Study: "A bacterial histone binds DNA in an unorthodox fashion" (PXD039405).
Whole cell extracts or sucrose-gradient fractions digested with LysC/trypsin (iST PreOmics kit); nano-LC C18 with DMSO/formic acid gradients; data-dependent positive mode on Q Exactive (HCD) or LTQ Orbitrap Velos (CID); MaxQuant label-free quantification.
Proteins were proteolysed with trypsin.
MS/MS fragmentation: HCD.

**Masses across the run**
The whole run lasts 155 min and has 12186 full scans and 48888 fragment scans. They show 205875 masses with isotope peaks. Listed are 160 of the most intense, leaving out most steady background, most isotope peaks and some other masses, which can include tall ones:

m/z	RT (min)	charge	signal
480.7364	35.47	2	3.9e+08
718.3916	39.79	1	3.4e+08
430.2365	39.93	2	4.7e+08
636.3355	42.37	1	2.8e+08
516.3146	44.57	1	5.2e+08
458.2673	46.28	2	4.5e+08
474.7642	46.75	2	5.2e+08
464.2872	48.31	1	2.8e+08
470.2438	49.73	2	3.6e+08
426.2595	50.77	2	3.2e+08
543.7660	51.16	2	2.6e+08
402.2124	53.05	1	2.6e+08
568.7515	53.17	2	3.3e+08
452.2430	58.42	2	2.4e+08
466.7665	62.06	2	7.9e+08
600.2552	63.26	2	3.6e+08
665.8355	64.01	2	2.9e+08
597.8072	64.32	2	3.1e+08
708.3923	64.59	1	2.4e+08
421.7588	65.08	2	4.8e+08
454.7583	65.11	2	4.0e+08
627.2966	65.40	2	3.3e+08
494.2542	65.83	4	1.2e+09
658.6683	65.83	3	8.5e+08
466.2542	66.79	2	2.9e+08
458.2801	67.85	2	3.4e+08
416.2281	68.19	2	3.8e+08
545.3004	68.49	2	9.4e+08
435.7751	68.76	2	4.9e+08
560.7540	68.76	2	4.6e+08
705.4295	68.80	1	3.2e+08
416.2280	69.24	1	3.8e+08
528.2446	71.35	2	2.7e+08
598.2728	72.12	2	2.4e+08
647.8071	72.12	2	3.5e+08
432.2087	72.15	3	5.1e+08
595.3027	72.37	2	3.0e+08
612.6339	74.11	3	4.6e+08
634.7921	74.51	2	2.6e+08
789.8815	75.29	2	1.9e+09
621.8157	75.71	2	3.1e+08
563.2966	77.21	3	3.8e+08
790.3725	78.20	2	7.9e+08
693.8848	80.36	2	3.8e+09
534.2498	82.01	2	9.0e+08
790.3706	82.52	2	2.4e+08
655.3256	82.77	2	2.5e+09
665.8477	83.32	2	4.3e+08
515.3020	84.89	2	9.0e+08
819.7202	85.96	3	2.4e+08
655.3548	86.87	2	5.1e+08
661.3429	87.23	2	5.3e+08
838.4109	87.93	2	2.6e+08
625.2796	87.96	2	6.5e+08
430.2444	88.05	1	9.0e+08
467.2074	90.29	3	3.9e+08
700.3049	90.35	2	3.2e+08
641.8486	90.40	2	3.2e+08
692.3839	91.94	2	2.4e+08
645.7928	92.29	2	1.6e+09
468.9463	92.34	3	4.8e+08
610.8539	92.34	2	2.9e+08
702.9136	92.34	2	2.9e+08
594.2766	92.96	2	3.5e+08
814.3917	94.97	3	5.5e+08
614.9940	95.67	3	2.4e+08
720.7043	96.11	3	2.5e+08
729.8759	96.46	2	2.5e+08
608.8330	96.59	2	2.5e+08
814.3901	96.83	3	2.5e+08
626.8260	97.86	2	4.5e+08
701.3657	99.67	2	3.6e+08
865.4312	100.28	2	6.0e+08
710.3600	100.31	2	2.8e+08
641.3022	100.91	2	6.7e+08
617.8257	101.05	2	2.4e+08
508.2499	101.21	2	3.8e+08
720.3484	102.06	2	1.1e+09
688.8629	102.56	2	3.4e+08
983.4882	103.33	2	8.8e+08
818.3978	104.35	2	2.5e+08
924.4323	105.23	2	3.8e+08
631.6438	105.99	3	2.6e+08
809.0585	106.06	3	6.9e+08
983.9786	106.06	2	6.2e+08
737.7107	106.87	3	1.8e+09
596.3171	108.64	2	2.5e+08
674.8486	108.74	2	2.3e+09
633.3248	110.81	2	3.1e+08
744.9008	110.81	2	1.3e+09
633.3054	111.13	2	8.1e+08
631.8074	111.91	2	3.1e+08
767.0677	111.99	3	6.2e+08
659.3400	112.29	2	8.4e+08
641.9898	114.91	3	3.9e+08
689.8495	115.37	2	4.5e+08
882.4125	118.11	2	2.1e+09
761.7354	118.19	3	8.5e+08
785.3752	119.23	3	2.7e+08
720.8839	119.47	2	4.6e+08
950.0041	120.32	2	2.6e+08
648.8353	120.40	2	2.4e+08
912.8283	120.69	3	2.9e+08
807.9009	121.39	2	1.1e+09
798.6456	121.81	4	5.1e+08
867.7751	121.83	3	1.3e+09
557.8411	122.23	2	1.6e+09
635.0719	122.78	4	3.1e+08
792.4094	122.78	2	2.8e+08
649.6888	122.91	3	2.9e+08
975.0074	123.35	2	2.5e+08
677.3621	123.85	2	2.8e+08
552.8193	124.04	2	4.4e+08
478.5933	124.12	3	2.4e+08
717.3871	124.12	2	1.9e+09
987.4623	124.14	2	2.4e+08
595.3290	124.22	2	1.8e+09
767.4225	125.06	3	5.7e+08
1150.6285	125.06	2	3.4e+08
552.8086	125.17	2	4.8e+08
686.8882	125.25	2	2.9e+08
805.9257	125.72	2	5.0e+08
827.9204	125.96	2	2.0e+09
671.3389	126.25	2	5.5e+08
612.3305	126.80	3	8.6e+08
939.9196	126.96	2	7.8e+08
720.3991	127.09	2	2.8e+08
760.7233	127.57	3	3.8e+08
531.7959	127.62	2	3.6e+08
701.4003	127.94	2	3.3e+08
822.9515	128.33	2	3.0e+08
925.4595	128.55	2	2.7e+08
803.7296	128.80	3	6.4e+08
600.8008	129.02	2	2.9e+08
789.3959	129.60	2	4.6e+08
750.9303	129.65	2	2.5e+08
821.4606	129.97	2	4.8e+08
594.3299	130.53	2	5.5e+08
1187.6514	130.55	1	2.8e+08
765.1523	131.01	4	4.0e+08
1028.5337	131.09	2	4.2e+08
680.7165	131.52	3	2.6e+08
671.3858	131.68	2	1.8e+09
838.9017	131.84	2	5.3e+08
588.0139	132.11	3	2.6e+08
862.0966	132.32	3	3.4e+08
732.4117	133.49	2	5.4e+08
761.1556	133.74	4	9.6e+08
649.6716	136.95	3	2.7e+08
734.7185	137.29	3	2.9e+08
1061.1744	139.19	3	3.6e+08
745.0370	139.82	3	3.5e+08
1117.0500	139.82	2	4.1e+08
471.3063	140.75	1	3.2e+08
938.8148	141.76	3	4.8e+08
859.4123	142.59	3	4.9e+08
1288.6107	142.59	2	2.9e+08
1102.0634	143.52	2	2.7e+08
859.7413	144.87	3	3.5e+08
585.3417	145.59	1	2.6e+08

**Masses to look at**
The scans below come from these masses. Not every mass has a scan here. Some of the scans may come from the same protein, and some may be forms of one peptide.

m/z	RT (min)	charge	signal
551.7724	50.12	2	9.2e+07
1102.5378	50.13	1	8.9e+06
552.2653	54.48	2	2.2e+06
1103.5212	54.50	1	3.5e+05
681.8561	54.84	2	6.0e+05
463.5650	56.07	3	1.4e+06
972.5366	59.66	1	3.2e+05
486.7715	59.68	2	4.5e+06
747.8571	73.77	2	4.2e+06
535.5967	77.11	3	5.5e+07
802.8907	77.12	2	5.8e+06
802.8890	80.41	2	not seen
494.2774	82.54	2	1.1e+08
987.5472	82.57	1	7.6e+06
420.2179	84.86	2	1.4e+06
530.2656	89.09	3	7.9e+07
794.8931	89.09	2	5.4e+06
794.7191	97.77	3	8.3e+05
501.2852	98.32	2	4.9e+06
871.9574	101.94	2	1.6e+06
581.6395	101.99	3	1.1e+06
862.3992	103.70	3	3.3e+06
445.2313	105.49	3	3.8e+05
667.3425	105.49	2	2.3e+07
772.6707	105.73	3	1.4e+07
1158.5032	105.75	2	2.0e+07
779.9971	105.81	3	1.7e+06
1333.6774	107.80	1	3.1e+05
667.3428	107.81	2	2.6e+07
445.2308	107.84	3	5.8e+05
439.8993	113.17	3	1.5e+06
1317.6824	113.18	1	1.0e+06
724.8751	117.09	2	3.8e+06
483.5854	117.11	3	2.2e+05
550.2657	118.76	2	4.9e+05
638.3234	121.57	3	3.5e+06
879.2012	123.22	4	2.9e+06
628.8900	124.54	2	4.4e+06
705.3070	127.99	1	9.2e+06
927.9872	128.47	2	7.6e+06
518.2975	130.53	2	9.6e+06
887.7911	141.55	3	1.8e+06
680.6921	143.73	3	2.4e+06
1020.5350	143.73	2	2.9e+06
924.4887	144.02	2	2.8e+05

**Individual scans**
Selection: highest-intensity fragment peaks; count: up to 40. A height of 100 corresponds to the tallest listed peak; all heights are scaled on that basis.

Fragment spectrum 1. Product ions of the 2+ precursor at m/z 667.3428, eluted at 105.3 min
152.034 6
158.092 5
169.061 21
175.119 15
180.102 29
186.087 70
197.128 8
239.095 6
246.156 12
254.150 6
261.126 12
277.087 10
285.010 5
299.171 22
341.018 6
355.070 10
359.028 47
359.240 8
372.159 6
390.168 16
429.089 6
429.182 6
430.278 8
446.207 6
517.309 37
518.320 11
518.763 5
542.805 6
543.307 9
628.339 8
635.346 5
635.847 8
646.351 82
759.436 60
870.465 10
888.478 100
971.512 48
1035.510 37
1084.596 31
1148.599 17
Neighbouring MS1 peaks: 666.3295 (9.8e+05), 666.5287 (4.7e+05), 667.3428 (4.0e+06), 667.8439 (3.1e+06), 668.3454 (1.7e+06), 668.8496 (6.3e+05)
What each peak is: 175.119 -> y1 +R; 246.156 -> y2 +A; 359.240 -> y3 +L; 430.278 -> y4 +A; 517.309 -> y5 +S; 646.351 -> y6 +E; 759.436 -> y7 +I; 888.478 -> y8 +E; 1035.510 -> y9 +M[+15.9949]; 1148.599 -> y10 +L; 186.087 -> b2 +GQ; 299.171 -> b3 +L; 446.207 -> b4 +M[+15.9949]; 628.339 -> y6-H2O; 870.465 -> y8-H2O; 971.512 -> y9-CH4SO; 1084.596 -> y10-CH4SO; 169.061 -> b2-NH3; 429.182 -> b4-NH3; 158.092 -> a2; 635.346 -> prec-CH4SO++; 261.126 -> internal LM[+15.9949]; 277.087 -> internal M[+15.9949]E; 372.159 -> internal LM[+15.9949]E-H2O; 390.168 -> internal LM[+15.9949]E; 635.847 -> prec-CH4SO++ iso1
Rank 1: GQLM[+15.9949]EIESALAR - 99%

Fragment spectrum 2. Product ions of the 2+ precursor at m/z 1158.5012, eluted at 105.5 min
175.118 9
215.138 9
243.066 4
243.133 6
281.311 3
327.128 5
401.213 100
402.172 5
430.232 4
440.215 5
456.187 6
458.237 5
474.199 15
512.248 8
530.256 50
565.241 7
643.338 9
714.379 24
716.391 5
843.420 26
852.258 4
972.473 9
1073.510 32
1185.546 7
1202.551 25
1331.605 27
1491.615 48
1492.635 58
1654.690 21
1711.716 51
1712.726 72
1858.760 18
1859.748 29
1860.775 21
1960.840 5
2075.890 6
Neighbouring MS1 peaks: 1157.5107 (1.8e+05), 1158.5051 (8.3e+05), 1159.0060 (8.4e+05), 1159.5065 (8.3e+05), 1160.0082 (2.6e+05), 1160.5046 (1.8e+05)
What each peak is: 175.118 -> y1 +R; 401.213 -> y3 +PE; 530.256 -> y4 +E; 643.338 -> y5 +I; 714.379 -> y6 +A; 843.420 -> y7 +E; 972.473 -> y8 +E; 1073.510 -> y9 +T; 1202.551 -> y10 +E; 1331.605 -> y11 +E; 1491.615 -> y12 +C[+57.0215]; 1654.690 -> y13 +Y; 1711.716 -> y14 +G; 1858.760 -> y15 +F; 243.133 -> b2 +IE; 512.248 -> y4-H2O; 1185.546 -> y10-NH3; 440.215 -> b5-H2O; 215.138 -> a2; 1712.726 -> y14 iso1; 1859.748 -> y15 iso1
Rank 1: IEGGTFGYC[+57.0215]EETEEAIEPER - 99%

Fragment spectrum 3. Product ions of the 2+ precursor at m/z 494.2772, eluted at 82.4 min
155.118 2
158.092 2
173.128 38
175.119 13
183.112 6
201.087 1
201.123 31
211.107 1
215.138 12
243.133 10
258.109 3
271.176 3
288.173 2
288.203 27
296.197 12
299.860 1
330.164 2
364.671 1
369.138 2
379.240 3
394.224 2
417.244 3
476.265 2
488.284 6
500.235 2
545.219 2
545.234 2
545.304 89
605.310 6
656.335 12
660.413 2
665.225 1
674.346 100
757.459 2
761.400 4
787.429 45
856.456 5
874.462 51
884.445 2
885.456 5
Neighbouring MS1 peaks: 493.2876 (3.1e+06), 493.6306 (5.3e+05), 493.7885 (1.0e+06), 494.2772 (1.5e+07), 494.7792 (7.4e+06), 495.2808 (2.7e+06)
What each peak is: 175.119 -> y1 +R; 288.203 -> y2 +I; 417.244 -> y3 +E; 488.284 -> y4 +A; 545.304 -> y5 +G; 674.346 -> y6 +E; 787.429 -> y7 +I; 874.462 -> y8 +S; 201.123 -> b2 +LS; 158.092 -> y1-NH3; 271.176 -> y2-NH3; 656.335 -> y6-H2O; 856.456 -> y8-H2O; 183.112 -> b2-H2O; 296.197 -> b3-H2O; 173.128 -> a2; 201.087 -> internal AE; 215.138 -> internal IE-CO; 243.133 -> internal IE; 258.109 -> internal EGA; 330.164 -> internal SIE
Rank 1: LSIEGAEIR - 99%

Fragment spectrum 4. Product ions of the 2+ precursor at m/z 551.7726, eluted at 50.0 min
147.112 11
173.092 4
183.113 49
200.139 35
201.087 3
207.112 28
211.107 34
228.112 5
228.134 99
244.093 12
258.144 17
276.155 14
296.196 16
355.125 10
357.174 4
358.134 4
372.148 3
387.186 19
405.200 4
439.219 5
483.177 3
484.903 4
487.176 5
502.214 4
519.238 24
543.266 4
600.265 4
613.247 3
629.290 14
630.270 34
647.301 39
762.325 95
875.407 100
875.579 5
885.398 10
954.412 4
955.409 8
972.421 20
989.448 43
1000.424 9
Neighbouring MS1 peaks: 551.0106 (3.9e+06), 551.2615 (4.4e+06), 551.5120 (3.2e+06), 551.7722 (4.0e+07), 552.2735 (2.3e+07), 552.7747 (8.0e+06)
What each peak is: 147.112 -> y1 +K; 276.155 -> y2 +E; 405.200 -> y3 +E; 519.238 -> y4 +N; 647.301 -> y5 +Q; 762.325 -> y6 +D; 875.407 -> y7 +L; 989.448 -> y8 +N; 228.134 -> b2 +LN; 258.144 -> y2-H2O; 387.186 -> y3-H2O; 502.214 -> y4-NH3; 629.290 -> y5-H2O; 630.270 -> y5-NH3; 972.421 -> y8-NH3; 211.107 -> b2-NH3; 439.219 -> b4-NH3; 200.139 -> a2; 543.266 -> prec-NH3++; 244.093 -> internal DQ; 357.174 -> internal LDQ; 358.134 -> internal DQN; 372.148 -> internal QNE; 487.176 -> internal DQNE
Rank 1: LNLDQNEEK - 99%

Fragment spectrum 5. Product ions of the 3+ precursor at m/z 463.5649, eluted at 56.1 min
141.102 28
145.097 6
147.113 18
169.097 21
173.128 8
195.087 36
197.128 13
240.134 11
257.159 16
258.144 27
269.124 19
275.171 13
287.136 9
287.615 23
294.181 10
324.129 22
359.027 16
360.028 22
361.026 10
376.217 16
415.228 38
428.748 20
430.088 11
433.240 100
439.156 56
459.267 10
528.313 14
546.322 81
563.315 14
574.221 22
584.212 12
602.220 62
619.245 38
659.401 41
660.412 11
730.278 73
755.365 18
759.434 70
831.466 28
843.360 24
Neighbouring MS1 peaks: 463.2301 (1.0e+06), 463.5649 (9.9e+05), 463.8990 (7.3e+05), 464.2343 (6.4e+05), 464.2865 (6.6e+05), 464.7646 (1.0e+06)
What each peak is: 147.113 -> y1 +K; 275.171 -> y2 +Q; 376.217 -> y3 +T; 433.240 -> y4 +G; 546.322 -> y5 +I; 659.401 -> y6 +I; 195.087 -> b2 +GH; 324.129 -> b3 +E; 439.156 -> b4 +D; 602.220 -> b5 +Y; 730.278 -> b6 +Q; 843.360 -> b7 +I; 257.159 -> y2-H2O; 258.144 -> y2-NH3; 415.228 -> y4-H2O; 528.313 -> y5-H2O; 584.212 -> b5-H2O; 574.221 -> a5; 269.124 -> internal GTQ-H2O; 287.136 -> internal GTQ
Rank 1: GHEDYQIIGTQK - 99%

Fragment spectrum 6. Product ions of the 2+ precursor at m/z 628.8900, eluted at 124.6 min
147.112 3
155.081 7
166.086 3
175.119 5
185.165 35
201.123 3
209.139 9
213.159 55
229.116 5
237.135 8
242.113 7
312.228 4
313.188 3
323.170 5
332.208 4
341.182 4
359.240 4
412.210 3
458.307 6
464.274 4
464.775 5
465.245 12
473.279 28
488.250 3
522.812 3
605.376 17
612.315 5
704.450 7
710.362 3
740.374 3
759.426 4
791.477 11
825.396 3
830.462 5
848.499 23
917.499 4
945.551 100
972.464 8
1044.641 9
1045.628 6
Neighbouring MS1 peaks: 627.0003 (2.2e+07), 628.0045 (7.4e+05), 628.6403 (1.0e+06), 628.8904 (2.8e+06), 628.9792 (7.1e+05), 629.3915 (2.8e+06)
What each peak is: 175.119 -> y1 +R; 359.240 -> y3 +AI; 458.307 -> y4 +V; 605.376 -> y5 +F; 704.450 -> y6 +V; 791.477 -> y7 +S; 848.499 -> y8 +G; 945.551 -> y9 +P; 473.279 -> y9++; 522.812 -> y10++ +V; 213.159 -> b2 +LV; 312.228 -> b3 +V; 464.274 -> y9-H2O++; 185.165 -> a2; 155.081 -> internal PG; 242.113 -> internal PGS; 341.182 -> internal VPGS; 488.250 -> internal PGSVF; 464.775 -> y9-H2O++ iso1
Rank 1: LVVPGSVFVAIR - 99%

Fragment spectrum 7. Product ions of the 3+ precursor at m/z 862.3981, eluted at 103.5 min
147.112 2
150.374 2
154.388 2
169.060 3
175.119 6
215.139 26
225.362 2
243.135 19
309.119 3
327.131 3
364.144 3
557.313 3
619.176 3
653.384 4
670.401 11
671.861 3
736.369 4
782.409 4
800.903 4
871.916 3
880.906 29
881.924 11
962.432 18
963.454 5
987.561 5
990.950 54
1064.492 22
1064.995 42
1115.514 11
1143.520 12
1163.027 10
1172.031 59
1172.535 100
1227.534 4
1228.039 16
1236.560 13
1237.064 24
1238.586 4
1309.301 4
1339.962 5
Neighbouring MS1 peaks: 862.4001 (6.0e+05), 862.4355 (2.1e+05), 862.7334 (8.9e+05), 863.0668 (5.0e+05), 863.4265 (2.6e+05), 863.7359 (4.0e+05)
Against scan 2, this peptide measures about 269.18 Da heavier. Shared peaks include scan 2's b2 and y1. Moved by the same mass: that scan's y3 to 670.401 (y5 here).
What each peak is: 175.119 -> y1 +R; 670.401 -> y5; 671.861 -> y11++; 736.369 -> y12++ +E; 800.903 -> y13++ +E; 880.906 -> y14++ +C[+57.0215]; 962.432 -> y15++ +Y; 990.950 -> y16++ +G; 1064.492 -> y17++ +F; 1143.520 -> y19++ +GT; 1172.031 -> y20++ +G; 1236.560 -> y21++ +E; 243.135 -> b2 +IE; 653.384 -> y5-NH3; 782.409 -> y6-NH3; 871.916 -> y14-H2O++; 1163.027 -> y20-H2O++; 1227.534 -> y21-H2O++; 1228.039 -> y21-NH3++; 215.139 -> a2; 1064.995 -> y17++ iso1; 1172.535 -> y20++ iso1; 1237.064 -> y21++ iso1
Rank 1: IEGGTFGYC[+57.0215]EETEEAIEPERLR - 99%

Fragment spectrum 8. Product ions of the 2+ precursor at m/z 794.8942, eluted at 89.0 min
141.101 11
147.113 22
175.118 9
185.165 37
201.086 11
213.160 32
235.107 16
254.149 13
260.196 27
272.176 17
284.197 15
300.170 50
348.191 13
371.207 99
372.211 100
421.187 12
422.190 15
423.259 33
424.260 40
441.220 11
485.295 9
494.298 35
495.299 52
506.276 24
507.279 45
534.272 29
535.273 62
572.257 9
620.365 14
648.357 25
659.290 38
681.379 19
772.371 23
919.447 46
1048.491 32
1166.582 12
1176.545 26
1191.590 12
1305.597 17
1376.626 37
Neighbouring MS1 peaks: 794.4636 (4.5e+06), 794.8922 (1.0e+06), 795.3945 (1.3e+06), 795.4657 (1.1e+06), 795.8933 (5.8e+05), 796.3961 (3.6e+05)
What each peak is: 175.118 -> y1 +R; 441.220 -> y3 +HE; 572.257 -> y4 +M; 659.290 -> y5 +S; 772.371 -> y6 +L; 919.447 -> y7 +F; 1048.491 -> y8 +E; 1176.545 -> y9 +Q; 1305.597 -> y10 +E; 1376.626 -> y11 +A; 213.160 -> b2 +VL; 284.197 -> b3 +A; 185.165 -> a2; 348.191 -> internal FLS
Rank 1: VLAEQEFLSMHER - 99%

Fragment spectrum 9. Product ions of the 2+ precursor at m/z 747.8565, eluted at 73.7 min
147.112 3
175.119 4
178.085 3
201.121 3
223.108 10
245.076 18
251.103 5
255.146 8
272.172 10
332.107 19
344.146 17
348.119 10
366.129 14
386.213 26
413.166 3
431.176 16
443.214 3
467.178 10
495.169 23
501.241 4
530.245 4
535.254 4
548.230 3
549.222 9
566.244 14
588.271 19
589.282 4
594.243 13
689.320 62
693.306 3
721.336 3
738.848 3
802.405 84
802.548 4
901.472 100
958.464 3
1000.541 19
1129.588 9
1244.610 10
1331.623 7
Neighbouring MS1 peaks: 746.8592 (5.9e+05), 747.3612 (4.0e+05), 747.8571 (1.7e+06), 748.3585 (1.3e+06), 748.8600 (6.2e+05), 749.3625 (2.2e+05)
What each peak is: 175.119 -> y1 +R; 272.172 -> y2 +P; 386.213 -> y3 +N; 501.241 -> y4 +D; 588.271 -> y5 +S; 689.320 -> y6 +T; 802.405 -> y7 +I; 901.472 -> y8 +V; 1000.541 -> y9 +V; 1129.588 -> y10 +E; 1244.610 -> y11 +D; 1331.623 -> y12 +S; 251.103 -> b2 +YS; 366.129 -> b3 +D; 495.169 -> b4 +E; 594.243 -> b5 +V; 693.306 -> b6 +V; 255.146 -> y2-NH3; 348.119 -> b3-H2O; 223.108 -> a2; 467.178 -> a4; 566.244 -> a5; 738.848 -> prec-H2O++; 245.076 -> internal DE; 332.107 -> internal SDE; 344.146 -> internal DEV; 431.176 -> internal SDEV; 443.214 -> internal DEVV
Rank 1: YSDEVVITSDNPR - 99%

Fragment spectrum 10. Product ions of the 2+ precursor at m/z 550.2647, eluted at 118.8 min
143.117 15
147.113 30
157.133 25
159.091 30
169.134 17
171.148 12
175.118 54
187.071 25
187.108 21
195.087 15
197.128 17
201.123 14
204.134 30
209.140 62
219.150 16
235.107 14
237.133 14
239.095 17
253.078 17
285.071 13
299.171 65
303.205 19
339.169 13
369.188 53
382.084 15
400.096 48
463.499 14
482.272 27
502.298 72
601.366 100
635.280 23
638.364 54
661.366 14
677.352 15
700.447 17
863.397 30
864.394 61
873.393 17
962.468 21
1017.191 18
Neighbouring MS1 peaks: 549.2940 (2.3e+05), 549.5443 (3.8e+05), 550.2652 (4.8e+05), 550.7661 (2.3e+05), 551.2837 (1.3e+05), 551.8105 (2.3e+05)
What each peak is: no assignments
Rank 1: unknown

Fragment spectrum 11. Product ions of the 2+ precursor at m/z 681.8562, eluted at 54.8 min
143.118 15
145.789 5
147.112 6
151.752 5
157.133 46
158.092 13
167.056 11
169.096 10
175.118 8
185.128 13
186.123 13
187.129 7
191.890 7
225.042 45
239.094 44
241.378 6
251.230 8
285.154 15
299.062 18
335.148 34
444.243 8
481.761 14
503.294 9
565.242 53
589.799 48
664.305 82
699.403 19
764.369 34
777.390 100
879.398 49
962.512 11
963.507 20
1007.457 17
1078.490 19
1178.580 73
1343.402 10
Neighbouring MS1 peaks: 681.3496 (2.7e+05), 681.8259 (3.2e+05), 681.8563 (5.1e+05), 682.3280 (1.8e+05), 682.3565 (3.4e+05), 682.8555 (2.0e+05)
What each peak is: 175.118 -> y1 +R; 335.148 -> y2 +C[+57.0215]; 565.242 -> y4 +TE; 664.305 -> y5 +V; 777.390 -> y6 +L; 962.512 -> y7 +K[+57.0215]; 481.761 -> y7++; 1178.580 -> y9 +SE; 589.799 -> y9++; 185.128 -> b2 +AI; 699.403 -> b6; 158.092 -> y1-NH3; 285.154 -> b5-NH3++; 157.133 -> a2
Rank 1: AISEK[+57.0215]LVTEC[+57.0215]R - 75%

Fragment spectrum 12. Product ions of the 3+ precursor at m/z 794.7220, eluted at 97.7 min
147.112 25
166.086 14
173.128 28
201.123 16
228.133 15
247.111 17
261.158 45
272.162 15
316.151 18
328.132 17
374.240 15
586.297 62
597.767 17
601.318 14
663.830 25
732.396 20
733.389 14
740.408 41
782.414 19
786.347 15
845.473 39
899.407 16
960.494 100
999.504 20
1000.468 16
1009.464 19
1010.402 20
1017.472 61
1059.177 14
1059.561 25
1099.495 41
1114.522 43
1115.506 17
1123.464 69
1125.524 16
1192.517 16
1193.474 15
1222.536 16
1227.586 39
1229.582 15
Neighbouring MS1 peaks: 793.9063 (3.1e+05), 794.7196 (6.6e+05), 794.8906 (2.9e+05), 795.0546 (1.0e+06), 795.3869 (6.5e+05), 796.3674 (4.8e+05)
What each peak is: no assignments
Rank 1: not identified

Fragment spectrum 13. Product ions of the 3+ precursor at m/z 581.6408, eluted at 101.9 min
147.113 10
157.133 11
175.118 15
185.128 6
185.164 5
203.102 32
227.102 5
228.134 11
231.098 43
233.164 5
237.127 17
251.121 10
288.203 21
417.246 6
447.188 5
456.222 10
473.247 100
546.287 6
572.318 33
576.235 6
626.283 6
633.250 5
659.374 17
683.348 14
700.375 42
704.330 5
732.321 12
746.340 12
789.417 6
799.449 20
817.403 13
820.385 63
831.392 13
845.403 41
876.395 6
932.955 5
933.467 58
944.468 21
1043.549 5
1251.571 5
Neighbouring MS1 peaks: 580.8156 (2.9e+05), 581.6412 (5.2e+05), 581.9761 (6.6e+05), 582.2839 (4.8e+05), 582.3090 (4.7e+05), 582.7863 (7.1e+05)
What each peak is: 175.118 -> y1 +R; 473.247 -> y4 +PNS; 237.127 -> y4++; 572.318 -> y5 +V; 700.375 -> y6 +Q; 799.449 -> y7 +V; 746.340 -> b7; 845.403 -> b8 +V; 944.468 -> b9 +V; 1043.549 -> b10 +V; 456.222 -> y4-NH3; 683.348 -> y6-NH3; 227.102 -> internal PE; 228.134 -> internal VQ; 447.188 -> internal PEGY; 576.235 -> internal PEGYE; 633.250 -> internal PEGYEG
Rank 1: IPEGYEGVVVQVPNSR - 90%

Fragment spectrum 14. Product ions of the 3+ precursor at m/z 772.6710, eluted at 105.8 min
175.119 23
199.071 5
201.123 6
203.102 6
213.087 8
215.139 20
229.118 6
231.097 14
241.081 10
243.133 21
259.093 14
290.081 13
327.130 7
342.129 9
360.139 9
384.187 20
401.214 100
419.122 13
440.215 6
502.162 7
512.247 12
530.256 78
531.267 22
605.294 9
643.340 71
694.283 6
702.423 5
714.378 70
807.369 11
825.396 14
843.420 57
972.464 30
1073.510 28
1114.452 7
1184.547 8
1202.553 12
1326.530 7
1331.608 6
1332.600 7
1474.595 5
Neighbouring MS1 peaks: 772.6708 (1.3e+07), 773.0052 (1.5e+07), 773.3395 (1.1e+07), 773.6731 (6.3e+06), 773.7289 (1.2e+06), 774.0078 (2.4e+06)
The same neutral mass as scan 2, at another charge and at about the same time. The peaks in common include scan 2's y4, y5, y6, y7, y8, y9, y10 and y11.
What each peak is: 175.119 -> y1 +R; 401.214 -> y3 +PE; 530.256 -> y4 +E; 643.340 -> y5 +I; 714.378 -> y6 +A; 843.420 -> y7 +E; 972.464 -> y8 +E; 1073.510 -> y9 +T; 1202.553 -> y10 +E; 1331.608 -> y11 +E; 243.133 -> b2 +IE; 605.294 -> b6; 1114.452 -> b10; 384.187 -> y3-NH3; 512.247 -> y4-H2O; 1184.547 -> y10-H2O; 1474.595 -> y12-NH3; 440.215 -> b5-H2O; 807.369 -> b8-H2O; 1326.530 -> b12-H2O; 215.139 -> a2; 203.102 -> internal ET-CO; 213.087 -> internal ET-H2O; 231.097 -> internal ET; 241.081 -> internal EE-H2O; 259.093 -> internal EE; 290.081 -> internal C[+57.0215]E; 342.129 -> internal EET-H2O; 360.139 -> internal EET; 419.122 -> internal C[+57.0215]EE; 1332.600 -> y11 iso1
Rank 1: IEGGTFGYC[+57.0215]EETEEAIEPER - 99%

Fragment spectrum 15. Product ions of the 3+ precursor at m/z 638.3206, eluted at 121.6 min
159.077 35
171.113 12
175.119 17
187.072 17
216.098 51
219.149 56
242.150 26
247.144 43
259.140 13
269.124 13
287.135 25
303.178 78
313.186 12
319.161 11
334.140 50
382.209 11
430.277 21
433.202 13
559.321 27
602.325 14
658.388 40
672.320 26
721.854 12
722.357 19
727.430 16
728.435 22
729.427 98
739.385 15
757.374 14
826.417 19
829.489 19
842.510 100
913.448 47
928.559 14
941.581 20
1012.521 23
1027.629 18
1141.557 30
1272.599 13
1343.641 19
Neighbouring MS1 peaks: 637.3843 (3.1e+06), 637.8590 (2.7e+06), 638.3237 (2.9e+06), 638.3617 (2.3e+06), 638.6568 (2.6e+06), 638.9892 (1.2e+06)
What each peak is: 175.119 -> y1 +R; 303.178 -> y2 +Q; 602.325 -> y5 +ALD; 739.385 -> y6 +H; 826.417 -> y7 +S; 913.448 -> y8 +S; 1012.521 -> y9 +V; 1141.557 -> y10 +E; 1272.599 -> y11 +M; 1343.641 -> y12 +A; 672.320 -> y12++; 721.854 -> y13++ +V; 757.374 -> y14++ +A; 159.077 -> b2 +SA; 216.098 -> b3 +G; 287.135 -> b4 +A; 722.357 -> y6-NH3; 269.124 -> b4-H2O; 382.209 -> b5-H2O; 259.140 -> a4; 171.113 -> internal AV; 242.150 -> internal GAL; 313.186 -> internal AGAL
Rank 1: SAGALAVAMEVSSHALDQR - 99%
Likely interfering peptide: GEFVLAVEGVVR (2+), giving 187.072 -> b2; 334.140 -> b3; 430.277 -> y4; 559.321 -> y5; 658.388 -> y6; 729.427 -> y7; 842.510 -> y8; 941.581 -> y9

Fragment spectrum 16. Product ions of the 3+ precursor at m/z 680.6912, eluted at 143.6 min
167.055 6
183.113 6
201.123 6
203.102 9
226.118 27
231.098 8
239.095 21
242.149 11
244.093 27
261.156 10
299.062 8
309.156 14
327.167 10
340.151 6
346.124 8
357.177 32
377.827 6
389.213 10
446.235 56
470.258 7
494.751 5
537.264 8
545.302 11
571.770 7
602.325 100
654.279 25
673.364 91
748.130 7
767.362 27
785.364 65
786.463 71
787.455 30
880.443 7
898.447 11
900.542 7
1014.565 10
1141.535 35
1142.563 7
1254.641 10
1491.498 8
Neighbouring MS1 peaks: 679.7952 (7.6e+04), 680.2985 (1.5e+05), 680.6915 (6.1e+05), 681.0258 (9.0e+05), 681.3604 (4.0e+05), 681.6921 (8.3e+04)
What each peak is: 261.156 -> y2 +NK; 389.213 -> y4 +GA; 446.235 -> y5 +G; 545.302 -> y6 +V; 602.325 -> y7 +G; 673.364 -> y8 +A; 1014.565 -> y11 +DIL; 231.098 -> b2 +TE; 346.124 -> b3 +D; 785.364 -> b7; 898.447 -> b8 +I; 1141.535 -> b10 +QD; 1254.641 -> b11 +I; 654.279 -> b6-H2O; 767.362 -> b7-H2O; 880.443 -> b8-H2O; 203.102 -> a2; 226.118 -> internal PQ; 242.149 -> internal IQ; 244.093 -> internal QD; 309.156 -> internal PQT-H2O; 327.167 -> internal PQT; 357.177 -> internal IQD; 470.258 -> internal IIQD
Rank 1: TEDPQTIIQDILAGVGGANK - 99%

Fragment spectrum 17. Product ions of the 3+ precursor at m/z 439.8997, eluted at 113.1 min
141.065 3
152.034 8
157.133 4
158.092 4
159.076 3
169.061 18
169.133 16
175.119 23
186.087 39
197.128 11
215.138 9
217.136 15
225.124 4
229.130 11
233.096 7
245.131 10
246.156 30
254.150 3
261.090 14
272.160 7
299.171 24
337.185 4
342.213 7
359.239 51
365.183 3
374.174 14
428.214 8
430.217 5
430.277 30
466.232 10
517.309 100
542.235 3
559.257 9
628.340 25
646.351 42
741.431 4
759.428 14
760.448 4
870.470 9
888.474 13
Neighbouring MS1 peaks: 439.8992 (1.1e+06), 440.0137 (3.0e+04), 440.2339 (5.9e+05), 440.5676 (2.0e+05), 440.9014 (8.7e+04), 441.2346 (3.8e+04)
Relative to scan 1, this peptide measures about 15.99 Da lighter. The peaks in common include scan 1's y1, y2, y3, y4, y5, y6, y7 and y8.
What each peak is: 175.119 -> y1 +R; 246.156 -> y2 +A; 359.239 -> y3 +L; 430.277 -> y4 +A; 517.309 -> y5 +S; 646.351 -> y6 +E; 759.428 -> y7 +I; 888.474 -> y8 +E; 186.087 -> b2 +GQ; 299.171 -> b3 +L; 559.257 -> b5 +ME; 229.130 -> y2-NH3; 342.213 -> y3-NH3; 628.340 -> y6-H2O; 741.431 -> y7-H2O; 870.470 -> y8-H2O; 169.061 -> b2-NH3; 158.092 -> a2; 141.065 -> internal SA-H2O; 159.076 -> internal SA; 217.136 -> internal LM-CO; 233.096 -> internal ME-CO; 245.131 -> internal LM; 254.150 -> internal SAL-H2O; 261.090 -> internal ME; 272.160 -> internal SAL; 374.174 -> internal LME
Rank 1: GQLMEIESALAR - 99%

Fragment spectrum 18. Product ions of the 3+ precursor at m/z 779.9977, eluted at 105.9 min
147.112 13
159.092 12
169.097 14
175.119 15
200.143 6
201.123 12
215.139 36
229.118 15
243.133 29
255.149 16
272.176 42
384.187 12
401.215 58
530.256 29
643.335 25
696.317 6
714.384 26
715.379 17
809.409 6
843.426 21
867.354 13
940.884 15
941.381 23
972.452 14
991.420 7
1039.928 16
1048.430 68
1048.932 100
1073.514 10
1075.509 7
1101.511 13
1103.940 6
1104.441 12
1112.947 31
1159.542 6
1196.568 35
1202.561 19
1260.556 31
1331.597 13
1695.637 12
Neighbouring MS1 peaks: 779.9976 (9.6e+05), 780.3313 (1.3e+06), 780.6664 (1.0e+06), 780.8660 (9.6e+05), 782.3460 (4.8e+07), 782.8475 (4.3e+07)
Compared with scan 14, the neutral mass is about 21.98 Da heavier. Recurring here: scan 14's y3, y4, y5, y6, y7, y8, y9 and y10.
What each peak is: 175.119 -> y1 +R; 401.215 -> y3 +PE; 530.256 -> y4 +E; 643.335 -> y5 +I; 714.384 -> y6 +A; 843.426 -> y7 +E; 972.452 -> y8 +E; 1073.514 -> y9 +T; 1202.561 -> y10 +E; 867.354 -> y14++; 940.884 -> y15++ +F; 991.420 -> y16++ +T; 1048.430 -> y18++ +GG; 1112.947 -> y19++ +E; 243.133 -> b2 +IE; 1695.637 -> b15; 384.187 -> y3-NH3; 1039.928 -> y18-NH3++; 1103.940 -> y19-H2O++; 1104.441 -> y19-NH3++; 215.139 -> a2; 941.381 -> y15++ iso1; 1048.932 -> y18++ iso1
Rank 1: IEGGTFGYC[+57.0215]EETEEAIEPER + a sodium ion in place of a proton (+21.982 Da) (site open) - 90%

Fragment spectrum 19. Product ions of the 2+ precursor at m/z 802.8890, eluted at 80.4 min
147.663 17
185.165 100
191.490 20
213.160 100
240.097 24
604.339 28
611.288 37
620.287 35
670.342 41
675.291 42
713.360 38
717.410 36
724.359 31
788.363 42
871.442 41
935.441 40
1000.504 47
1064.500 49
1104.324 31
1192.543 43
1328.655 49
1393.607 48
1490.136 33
Compared with scan 8, the neutral mass is about 15.99 Da heavier. Shared peaks include scan 8's b2. Shifted by that mass: scan 8's y5 to 675.291, y7 to 935.441, y9 to 1192.543.
What each peak is: 675.291 -> y5; 935.441 -> y7 +FL; 1192.543 -> y9 +QE; 213.160 -> b2 +VL; 670.342 -> b6; 611.288 -> y5-CH4SO; 871.442 -> y7-CH4SO; 1000.504 -> b9-NH3; 185.165 -> a2
Rank 1: VLAEQEFLSM[+15.9949]HER - 99%

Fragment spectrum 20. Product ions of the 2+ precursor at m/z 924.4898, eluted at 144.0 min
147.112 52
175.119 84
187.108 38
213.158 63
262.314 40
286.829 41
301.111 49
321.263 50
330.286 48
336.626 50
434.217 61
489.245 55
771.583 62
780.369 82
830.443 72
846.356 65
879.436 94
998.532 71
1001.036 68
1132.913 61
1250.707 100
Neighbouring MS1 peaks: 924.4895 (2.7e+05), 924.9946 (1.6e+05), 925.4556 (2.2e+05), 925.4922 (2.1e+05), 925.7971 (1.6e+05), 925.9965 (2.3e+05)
What each peak is: no assignments
Rank 1: none found

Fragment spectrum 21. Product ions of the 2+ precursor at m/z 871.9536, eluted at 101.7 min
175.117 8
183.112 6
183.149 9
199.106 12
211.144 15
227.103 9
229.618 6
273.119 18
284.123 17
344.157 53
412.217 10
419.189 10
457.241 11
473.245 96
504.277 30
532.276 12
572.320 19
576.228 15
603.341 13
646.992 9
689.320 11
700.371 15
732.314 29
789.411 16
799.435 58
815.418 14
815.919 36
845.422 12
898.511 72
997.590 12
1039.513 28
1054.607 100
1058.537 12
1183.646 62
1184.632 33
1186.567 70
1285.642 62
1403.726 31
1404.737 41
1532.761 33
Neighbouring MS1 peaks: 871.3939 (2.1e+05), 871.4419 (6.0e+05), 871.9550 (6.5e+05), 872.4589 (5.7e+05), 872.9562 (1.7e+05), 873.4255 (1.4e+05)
Same neutral mass as scan 13, in a different charge state and at about the same time. The peaks in common include that scan's y1, y4, y5, y6 and y7.
What each peak is: 175.117 -> y1 +R; 473.245 -> y4 +PNS; 572.320 -> y5 +V; 700.371 -> y6 +Q; 799.435 -> y7 +V; 898.511 -> y8 +V; 997.590 -> y9 +V; 1054.607 -> y10 +G; 1183.646 -> y11 +E; 1403.726 -> y13 +GY; 1532.761 -> y14 +E; 815.418 -> y15++ +P; 211.144 -> b2 +IP; 689.320 -> b6; 183.149 -> a2; 199.106 -> internal PE-CO; 227.103 -> internal PE; 284.123 -> internal PEG; 576.228 -> internal PEGYE; 1404.737 -> y13 iso1
Rank 1: IPEGYEGVVVQVPNSR - 99%

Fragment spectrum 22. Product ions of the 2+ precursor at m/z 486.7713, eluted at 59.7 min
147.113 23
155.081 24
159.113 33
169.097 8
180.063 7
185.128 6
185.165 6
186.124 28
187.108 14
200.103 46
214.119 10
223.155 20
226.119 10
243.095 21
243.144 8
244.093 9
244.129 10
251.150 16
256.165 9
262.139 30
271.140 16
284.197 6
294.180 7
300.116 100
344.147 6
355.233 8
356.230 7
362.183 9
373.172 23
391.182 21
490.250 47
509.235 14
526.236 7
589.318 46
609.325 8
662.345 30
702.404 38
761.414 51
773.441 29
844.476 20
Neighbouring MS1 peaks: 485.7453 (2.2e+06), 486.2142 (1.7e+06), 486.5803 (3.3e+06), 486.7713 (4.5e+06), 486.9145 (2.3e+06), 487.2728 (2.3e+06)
What each peak is: 147.113 -> y1 +K; 262.139 -> y2 +D; 391.182 -> y3 +E; 490.250 -> y4 +V; 589.318 -> y5 +V; 702.404 -> y6 +L; 773.441 -> y7 +A; 844.476 -> y8 +A; 200.103 -> b3 +GAA; 271.140 -> b4 +A; 244.129 -> y2-H2O; 373.172 -> y3-H2O; 243.144 -> a4; 185.128 -> internal AL; 214.119 -> internal AAA; 256.165 -> internal AAL; 284.197 -> internal ALV; 344.147 -> internal VED; 355.233 -> internal AALV
Rank 1: GAAALVVEDK - 99%

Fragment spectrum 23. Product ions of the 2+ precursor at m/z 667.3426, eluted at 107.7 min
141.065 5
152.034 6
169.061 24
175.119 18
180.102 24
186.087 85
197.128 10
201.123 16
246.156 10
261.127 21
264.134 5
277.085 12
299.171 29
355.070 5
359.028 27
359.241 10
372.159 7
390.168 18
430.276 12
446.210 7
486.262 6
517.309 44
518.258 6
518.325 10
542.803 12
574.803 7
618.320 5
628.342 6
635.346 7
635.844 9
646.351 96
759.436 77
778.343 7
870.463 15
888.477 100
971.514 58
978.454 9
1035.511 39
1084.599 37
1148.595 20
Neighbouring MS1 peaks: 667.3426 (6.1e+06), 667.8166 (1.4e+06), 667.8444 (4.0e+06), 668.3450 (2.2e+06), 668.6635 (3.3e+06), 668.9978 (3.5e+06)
The same precursor as scan 1, but 2 min later. The peaks in common include that scan's y3, y4, y5, y6, y7, y8, y9 and y10.
What each peak is: 175.119 -> y1 +R; 246.156 -> y2 +A; 359.241 -> y3 +L; 430.276 -> y4 +A; 517.309 -> y5 +S; 646.351 -> y6 +E; 759.436 -> y7 +I; 888.477 -> y8 +E; 1035.511 -> y9 +M[+15.9949]; 518.258 -> y9++; 1148.595 -> y10 +L; 574.803 -> y10++; 186.087 -> b2 +GQ; 299.171 -> b3 +L; 446.210 -> b4 +M[+15.9949]; 628.342 -> y6-H2O; 870.463 -> y8-H2O; 971.514 -> y9-CH4SO; 486.262 -> y9-CH4SO++; 1084.599 -> y10-CH4SO; 542.803 -> y10-CH4SO++; 169.061 -> b2-NH3; 635.346 -> prec-CH4SO++; 261.127 -> internal LM[+15.9949]; 277.085 -> internal M[+15.9949]E; 372.159 -> internal LM[+15.9949]E-H2O; 390.168 -> internal LM[+15.9949]E; 635.844 -> prec-CH4SO++ iso1
Rank 1: GQLM[+15.9949]EIESALAR - 99%

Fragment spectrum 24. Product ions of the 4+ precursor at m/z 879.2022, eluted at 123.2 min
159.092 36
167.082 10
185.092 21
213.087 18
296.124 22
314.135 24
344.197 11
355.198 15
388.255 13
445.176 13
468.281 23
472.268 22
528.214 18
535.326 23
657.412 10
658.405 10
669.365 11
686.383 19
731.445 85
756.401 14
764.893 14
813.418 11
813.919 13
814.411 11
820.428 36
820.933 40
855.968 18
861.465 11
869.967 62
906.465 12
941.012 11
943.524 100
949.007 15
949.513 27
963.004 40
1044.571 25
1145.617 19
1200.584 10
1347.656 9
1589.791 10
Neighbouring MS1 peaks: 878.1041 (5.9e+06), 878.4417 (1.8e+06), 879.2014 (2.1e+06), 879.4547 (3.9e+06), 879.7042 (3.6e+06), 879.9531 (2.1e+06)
What each peak is: 388.255 -> y3 +LQK; 535.326 -> y4 +F; 731.445 -> y6 +PV; 943.524 -> y8 +PD; 472.268 -> y8++; 1044.571 -> y9 +T; 1145.617 -> y10 +T; 1589.791 -> y14; 468.281 -> b5; 756.401 -> b15++; 820.428 -> b16++ +Q; 869.967 -> b17++ +V; 963.004 -> b18++ +W; 167.082 -> internal PS-H2O; 185.092 -> internal PS; 213.087 -> internal PD; 296.124 -> internal PSE-H2O; 314.135 -> internal PSE; 344.197 -> internal PVF; 355.198 -> internal PTGV; 445.176 -> internal PSEM; 669.365 -> internal PDPVFL; 159.092 -> immonium W; 820.933 -> b16++ iso1
Rank 1: IPTGVIGTVNHHLGDQVWPSEMTTPDPVFLQK - 90%

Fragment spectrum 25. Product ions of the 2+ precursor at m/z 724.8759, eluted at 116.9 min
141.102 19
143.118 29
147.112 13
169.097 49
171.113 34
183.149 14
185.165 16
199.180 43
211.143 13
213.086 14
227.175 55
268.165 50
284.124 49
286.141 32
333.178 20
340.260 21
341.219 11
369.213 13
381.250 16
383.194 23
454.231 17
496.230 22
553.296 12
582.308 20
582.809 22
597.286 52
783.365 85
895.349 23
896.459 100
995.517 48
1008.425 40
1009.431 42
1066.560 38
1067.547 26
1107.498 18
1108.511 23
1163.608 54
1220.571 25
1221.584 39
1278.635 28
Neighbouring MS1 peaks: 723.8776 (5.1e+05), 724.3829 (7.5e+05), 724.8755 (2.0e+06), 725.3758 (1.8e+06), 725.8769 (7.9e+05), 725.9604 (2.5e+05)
What each peak is: 147.112 -> y1 +K; 333.178 -> y3 +GE; 597.286 -> y5 +TY; 783.365 -> y6 +W; 896.459 -> y7 +L; 995.517 -> y8 +V; 1066.560 -> y9 +A; 1163.608 -> y10 +P; 582.308 -> y10++; 1278.635 -> y11 +D; 171.113 -> b2 +VA; 286.141 -> b3 +D; 383.194 -> b4 +P; 454.231 -> b5 +A; 553.296 -> b6 +V; 143.118 -> a2; 141.102 -> internal PA-CO; 169.097 -> internal PA; 213.086 -> internal DP; 268.165 -> internal PAV; 284.124 -> internal ADP; 381.250 -> internal PAVL; 582.809 -> y10++ iso1
Rank 1: VADPAVLWTYGEK - 99%

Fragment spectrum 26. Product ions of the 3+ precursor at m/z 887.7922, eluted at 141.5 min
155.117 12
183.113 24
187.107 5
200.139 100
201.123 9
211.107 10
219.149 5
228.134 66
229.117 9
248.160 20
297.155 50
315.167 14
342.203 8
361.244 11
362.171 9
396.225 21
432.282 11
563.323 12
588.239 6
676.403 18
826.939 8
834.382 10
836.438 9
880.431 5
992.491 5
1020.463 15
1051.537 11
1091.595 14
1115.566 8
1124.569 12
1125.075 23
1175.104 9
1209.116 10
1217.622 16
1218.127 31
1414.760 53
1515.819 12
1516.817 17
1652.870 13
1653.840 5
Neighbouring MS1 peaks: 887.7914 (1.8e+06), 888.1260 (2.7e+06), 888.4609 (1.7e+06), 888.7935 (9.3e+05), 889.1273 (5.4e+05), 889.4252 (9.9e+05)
What each peak is: 248.160 -> y2 +TK; 361.244 -> y3 +L; 432.282 -> y4 +A; 563.323 -> y5 +M; 676.403 -> y6 +L; 1414.760 -> y13; 1515.819 -> y14 +T; 1652.870 -> y15 +H; 826.939 -> y15++; 1124.569 -> y20++; 1217.622 -> y22++ +SV; 228.134 -> b2 +NL; 315.167 -> b3 +S; 1209.116 -> y22-NH3++; 211.107 -> b2-NH3; 297.155 -> b3-H2O; 396.225 -> b4-H2O; 200.139 -> a2; 183.113 -> internal LS-H2O; 187.107 -> internal SV; 201.123 -> internal LS; 362.171 -> internal FVD; 1125.075 -> y20++ iso1; 1218.127 -> y22++ iso1; 1516.817 -> y14 iso1
Rank 1: NLSVFVDYAHTPDALENVLMALTK - 90%

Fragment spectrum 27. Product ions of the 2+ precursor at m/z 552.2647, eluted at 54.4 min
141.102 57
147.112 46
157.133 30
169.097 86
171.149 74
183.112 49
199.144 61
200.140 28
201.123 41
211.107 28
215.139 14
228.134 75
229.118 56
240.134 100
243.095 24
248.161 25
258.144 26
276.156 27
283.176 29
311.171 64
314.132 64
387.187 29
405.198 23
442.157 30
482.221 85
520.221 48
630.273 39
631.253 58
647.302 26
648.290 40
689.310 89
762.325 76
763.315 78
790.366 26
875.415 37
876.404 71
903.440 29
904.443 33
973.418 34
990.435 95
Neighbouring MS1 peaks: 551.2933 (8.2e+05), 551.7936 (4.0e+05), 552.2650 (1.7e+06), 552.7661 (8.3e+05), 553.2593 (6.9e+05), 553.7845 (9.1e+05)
Compared with scan 4, the neutral mass is about 0.98 Da heavier. Recurring here: scan 4's b2, y1, y2 and y3. Moved by the same mass: that scan's y4 to 520.221, y5 to 648.290, y6 to 763.315, y7 to 876.404, y8 to 990.435.
What each peak is: 147.112 -> y1 +K; 276.156 -> y2 +E; 405.198 -> y3 +E; 520.221 -> y4 +N[+0.9840]; 648.290 -> y5 +Q; 763.315 -> y6 +D; 876.404 -> y7 +L; 990.435 -> y8 +N; 228.134 -> b2 +LN; 258.144 -> y2-H2O; 387.187 -> y3-H2O; 630.273 -> y5-H2O; 631.253 -> y5-NH3; 973.418 -> y8-NH3; 211.107 -> b2-NH3; 200.140 -> a2
Rank 1: LNLDQN[+0.9840]EEK - 95%

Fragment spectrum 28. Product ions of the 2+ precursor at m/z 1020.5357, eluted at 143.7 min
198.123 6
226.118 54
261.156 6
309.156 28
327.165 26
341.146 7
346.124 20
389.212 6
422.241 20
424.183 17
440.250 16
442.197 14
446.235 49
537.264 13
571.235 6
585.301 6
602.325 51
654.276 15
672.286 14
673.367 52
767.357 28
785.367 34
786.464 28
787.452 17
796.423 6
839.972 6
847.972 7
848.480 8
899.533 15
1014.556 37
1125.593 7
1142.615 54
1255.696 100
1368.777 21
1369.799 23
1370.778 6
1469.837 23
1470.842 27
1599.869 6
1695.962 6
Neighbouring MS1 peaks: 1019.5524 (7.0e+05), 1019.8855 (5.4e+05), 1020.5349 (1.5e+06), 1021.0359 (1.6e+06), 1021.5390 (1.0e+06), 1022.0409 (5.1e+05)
The same neutral mass as scan 16, in a different charge state and at about the same time. The peaks in common include that scan's b3, b7, y2, y4, y5, y7, y8 and y11.
What each peak is: 261.156 -> y2 +NK; 389.212 -> y4 +GA; 446.235 -> y5 +G; 602.325 -> y7 +GV; 673.367 -> y8 +A; 899.533 -> y10 +IL; 1014.556 -> y11 +D; 1142.615 -> y12 +Q; 1255.696 -> y13 +I; 1368.777 -> y14 +I; 1469.837 -> y15 +T; 847.972 -> y17++ +PQ; 346.124 -> b3 +TED; 571.235 -> b5 +PQ; 672.286 -> b6 +T; 785.367 -> b7 +I; 585.301 -> y7-NH3; 1125.593 -> y12-NH3; 654.276 -> b6-H2O; 767.357 -> b7-H2O; 198.123 -> internal PQ-CO; 226.118 -> internal PQ; 309.156 -> internal PQT-H2O; 327.165 -> internal PQT; 341.146 -> internal DPQ; 440.250 -> internal PQTI; 848.480 -> y17++ iso1; 1470.842 -> y15 iso1
Rank 1: TEDPQTIIQDILAGVGGANK - 99%

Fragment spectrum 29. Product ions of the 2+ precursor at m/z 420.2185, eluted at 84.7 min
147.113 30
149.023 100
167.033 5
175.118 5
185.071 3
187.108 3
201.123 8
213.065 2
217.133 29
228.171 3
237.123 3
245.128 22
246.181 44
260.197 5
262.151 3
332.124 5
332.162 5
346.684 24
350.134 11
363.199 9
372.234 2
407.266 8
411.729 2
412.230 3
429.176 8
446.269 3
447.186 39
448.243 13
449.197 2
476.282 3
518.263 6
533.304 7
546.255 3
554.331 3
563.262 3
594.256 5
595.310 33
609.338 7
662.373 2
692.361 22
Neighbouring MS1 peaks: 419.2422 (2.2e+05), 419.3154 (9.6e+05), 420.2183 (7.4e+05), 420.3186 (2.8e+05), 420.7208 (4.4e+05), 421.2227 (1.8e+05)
What each peak is: 147.113 -> y1 +K; 246.181 -> y2 +V; 448.243 -> y4 +SD; 595.310 -> y5 +F; 692.361 -> y6 +P; 346.684 -> y6++; 245.128 -> b2 +FP; 594.256 -> b5 +FSD; 228.171 -> y2-H2O; 217.133 -> a2; 332.124 -> internal FSD-H2O; 332.162 -> internal PFS; 350.134 -> internal FSD; 447.186 -> internal PFSD; 546.255 -> internal PFSDV
Rank 1: FPFSDVK - 99%

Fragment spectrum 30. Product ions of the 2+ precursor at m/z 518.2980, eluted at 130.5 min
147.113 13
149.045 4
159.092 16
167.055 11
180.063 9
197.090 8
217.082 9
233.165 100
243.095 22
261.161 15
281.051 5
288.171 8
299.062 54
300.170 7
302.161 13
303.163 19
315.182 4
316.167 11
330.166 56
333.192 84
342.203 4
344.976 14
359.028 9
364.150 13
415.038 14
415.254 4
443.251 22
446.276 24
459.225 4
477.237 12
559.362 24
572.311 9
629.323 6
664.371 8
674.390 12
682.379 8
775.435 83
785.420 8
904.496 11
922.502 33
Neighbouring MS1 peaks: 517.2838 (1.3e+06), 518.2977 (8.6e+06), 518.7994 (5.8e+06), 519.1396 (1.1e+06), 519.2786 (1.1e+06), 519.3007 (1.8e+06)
What each peak is: 147.113 -> y1 +K; 333.192 -> y2 +W; 446.276 -> y3 +L; 559.362 -> y4 +L; 674.390 -> y5 +D; 775.435 -> y6 +T; 922.502 -> y7 +F; 261.161 -> b2 +LF; 477.237 -> b4 +TD; 315.182 -> y2-H2O; 316.167 -> y2-NH3; 904.496 -> y7-H2O; 459.225 -> b4-H2O; 572.311 -> b5-H2O; 233.165 -> a2; 217.082 -> internal TD; 300.170 -> internal LW; 330.166 -> internal TDL; 342.203 -> internal DLL; 364.150 -> internal FTD; 443.251 -> internal TDLL; 159.092 -> immonium W
Rank 1: LFTDLLWK - 99%

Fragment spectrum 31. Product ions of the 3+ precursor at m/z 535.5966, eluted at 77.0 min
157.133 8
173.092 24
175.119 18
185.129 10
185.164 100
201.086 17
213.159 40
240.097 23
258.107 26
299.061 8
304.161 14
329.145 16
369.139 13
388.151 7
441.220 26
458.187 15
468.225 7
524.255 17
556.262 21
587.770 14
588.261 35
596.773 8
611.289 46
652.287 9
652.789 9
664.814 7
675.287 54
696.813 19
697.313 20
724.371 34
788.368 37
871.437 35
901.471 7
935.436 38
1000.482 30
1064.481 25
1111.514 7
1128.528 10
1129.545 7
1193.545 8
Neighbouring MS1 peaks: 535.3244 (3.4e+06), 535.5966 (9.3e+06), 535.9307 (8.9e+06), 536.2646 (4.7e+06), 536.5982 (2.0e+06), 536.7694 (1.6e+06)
Same neutral mass as scan 19, in a different charge state, but 3 min earlier. Recurring here: that scan's b2, y5 and y7.
What each peak is: 175.119 -> y1 +R; 304.161 -> y2 +E; 441.220 -> y3 +H; 675.287 -> y5 +SM[+15.9949]; 788.368 -> y6 +L; 935.436 -> y7 +F; 468.225 -> y7++; 1064.481 -> y8 +E; 596.773 -> y9++ +Q; 696.813 -> y11++ +AE; 213.159 -> b2 +VL; 524.255 -> y4-CH4SO; 611.289 -> y5-CH4SO; 329.145 -> y5-H2O++; 724.371 -> y6-CH4SO; 871.437 -> y7-CH4SO; 1000.482 -> y8-CH4SO; 587.770 -> y9-H2O++; 652.287 -> y10-H2O++; 664.814 -> y11-CH4SO++; 185.164 -> a2; 157.133 -> internal LA-CO; 173.092 -> internal AE-CO; 185.129 -> internal LA; 201.086 -> internal AE; 240.097 -> internal EQ-H2O; 258.107 -> internal EQ; 458.187 -> internal AEQE; 652.789 -> y10-H2O++ iso1; 697.313 -> y11++ iso1
Rank 1: VLAEQEFLSM[+15.9949]HER - 99%

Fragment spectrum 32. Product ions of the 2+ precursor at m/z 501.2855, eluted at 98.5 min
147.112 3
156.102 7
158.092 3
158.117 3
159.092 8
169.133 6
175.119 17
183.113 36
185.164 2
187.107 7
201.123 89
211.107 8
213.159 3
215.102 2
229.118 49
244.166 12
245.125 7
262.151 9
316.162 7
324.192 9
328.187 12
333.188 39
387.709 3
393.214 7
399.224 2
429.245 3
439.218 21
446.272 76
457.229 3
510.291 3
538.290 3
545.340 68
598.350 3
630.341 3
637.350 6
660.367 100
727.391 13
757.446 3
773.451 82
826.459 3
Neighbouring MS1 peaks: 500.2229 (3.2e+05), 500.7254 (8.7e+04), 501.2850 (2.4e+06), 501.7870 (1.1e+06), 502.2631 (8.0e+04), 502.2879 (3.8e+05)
What each peak is: 175.119 -> y1 +R; 262.151 -> y2 +S; 333.188 -> y3 +A; 446.272 -> y4 +L; 545.340 -> y5 +V; 660.367 -> y6 +D; 773.451 -> y7 +L; 229.118 -> b2 +EV; 457.229 -> b4 +LD; 158.092 -> y1-NH3; 245.125 -> y2-NH3; 316.162 -> y3-NH3; 429.245 -> y4-NH3; 211.107 -> b2-H2O; 324.192 -> b3-H2O; 439.218 -> b4-H2O; 538.290 -> b5-H2O; 201.123 -> a2; 185.164 -> internal VL-CO; 187.107 -> internal DV-CO; 213.159 -> internal VL; 215.102 -> internal DV; 328.187 -> internal VLD; 399.224 -> internal DVLA
Rank 1: EVLDVLASR - 99%

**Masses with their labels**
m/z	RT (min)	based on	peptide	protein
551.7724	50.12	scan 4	LNLDQNEEK	dksA
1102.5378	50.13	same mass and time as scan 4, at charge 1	LNLDQNEEK	dksA
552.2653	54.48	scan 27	LNLDQN[+0.9840]EEK	dksA
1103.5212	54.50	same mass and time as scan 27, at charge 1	LNLDQN[+0.9840]EEK	dksA
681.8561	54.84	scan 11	AISEK[+57.0215]LVTEC[+57.0215]R (uncertain)	dksA, if the peptide is right
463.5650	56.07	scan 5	GHEDYQIIGTQK	murE
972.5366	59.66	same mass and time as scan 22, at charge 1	GAAALVVEDK	murE
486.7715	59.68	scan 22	GAAALVVEDK	murE
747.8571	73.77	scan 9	YSDEVVITSDNPR	murE
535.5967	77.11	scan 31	VLAEQEFLSM[+15.9949]HER	dksA
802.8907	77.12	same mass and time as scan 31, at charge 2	VLAEQEFLSM[+15.9949]HER	dksA
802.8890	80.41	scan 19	VLAEQEFLSM[+15.9949]HER	dksA
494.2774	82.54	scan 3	LSIEGAEIR	dksA
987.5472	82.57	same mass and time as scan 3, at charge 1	LSIEGAEIR	dksA
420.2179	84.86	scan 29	FPFSDVK	murE
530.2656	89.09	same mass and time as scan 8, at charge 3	VLAEQEFLSMHER	dksA
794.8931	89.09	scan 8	VLAEQEFLSMHER	dksA
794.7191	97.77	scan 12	no label	-
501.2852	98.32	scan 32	EVLDVLASR	murE
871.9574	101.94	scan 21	IPEGYEGVVVQVPNSR	murE
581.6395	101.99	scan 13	IPEGYEGVVVQVPNSR	murE
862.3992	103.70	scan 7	IEGGTFGYC[+57.0215]EETEEAIEPERLR	dksA
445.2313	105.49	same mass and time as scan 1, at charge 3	GQLM[+15.9949]EIESALAR	dksA
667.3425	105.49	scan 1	GQLM[+15.9949]EIESALAR	dksA
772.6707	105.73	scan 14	IEGGTFGYC[+57.0215]EETEEAIEPER	dksA
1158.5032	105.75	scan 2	IEGGTFGYC[+57.0215]EETEEAIEPER	dksA
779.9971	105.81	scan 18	IEGGTFGYC[+57.0215]EETEEAIEPER with a sodium ion in place of a proton (+21.982 Da) (unlocalised)	dksA
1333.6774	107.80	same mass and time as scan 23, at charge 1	GQLM[+15.9949]EIESALAR	dksA
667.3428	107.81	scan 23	GQLM[+15.9949]EIESALAR	dksA
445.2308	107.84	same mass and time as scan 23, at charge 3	GQLM[+15.9949]EIESALAR	dksA
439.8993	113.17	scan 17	GQLMEIESALAR	dksA
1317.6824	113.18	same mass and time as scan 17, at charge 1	GQLMEIESALAR	dksA
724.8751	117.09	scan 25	VADPAVLWTYGEK	murE
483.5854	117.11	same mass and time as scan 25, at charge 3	VADPAVLWTYGEK	murE
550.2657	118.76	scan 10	no label	-
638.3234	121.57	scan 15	SAGALAVAMEVSSHALDQR	murE
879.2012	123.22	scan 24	IPTGVIGTVNHHLGDQVWPSEMTTPDPVFLQK	murE
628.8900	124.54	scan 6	LVVPGSVFVAIR	murE
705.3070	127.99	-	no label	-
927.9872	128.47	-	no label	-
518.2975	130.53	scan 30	LFTDLLWK	murE
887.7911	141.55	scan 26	NLSVFVDYAHTPDALENVLMALTK	murE
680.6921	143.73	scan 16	TEDPQTIIQDILAGVGGANK	murE
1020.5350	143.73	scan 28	TEDPQTIIQDILAGVGGANK	murE
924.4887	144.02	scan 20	no label	-

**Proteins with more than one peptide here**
- Scans 1, 2, 3, 4, 7, 8, 14, 17, 18, 19, 23, 27 and 31: 6 peptides of DnaK deletion suppressor protein (dksA, Q6MHM2). These scans cover residues 43-51, 62-74, 77-110 and 117-125 of its 135 residues. Scan 11 may belong here too.
- Scans 5, 6, 9, 13, 15, 16, 21, 22, 24, 25, 26, 28, 29, 30 and 32: 13 peptides of UDP-N-acetylmuramoyl-L-alanyl-D-glutamate--2,6-diaminopimelate ligase (murE, Q6MIF4). These scans cover residues 32-43, 60-69, 72-96, 132-163, 170-188, 224-231, 253-265, 346-369, 405-437 and 469-487 of its 496 residues.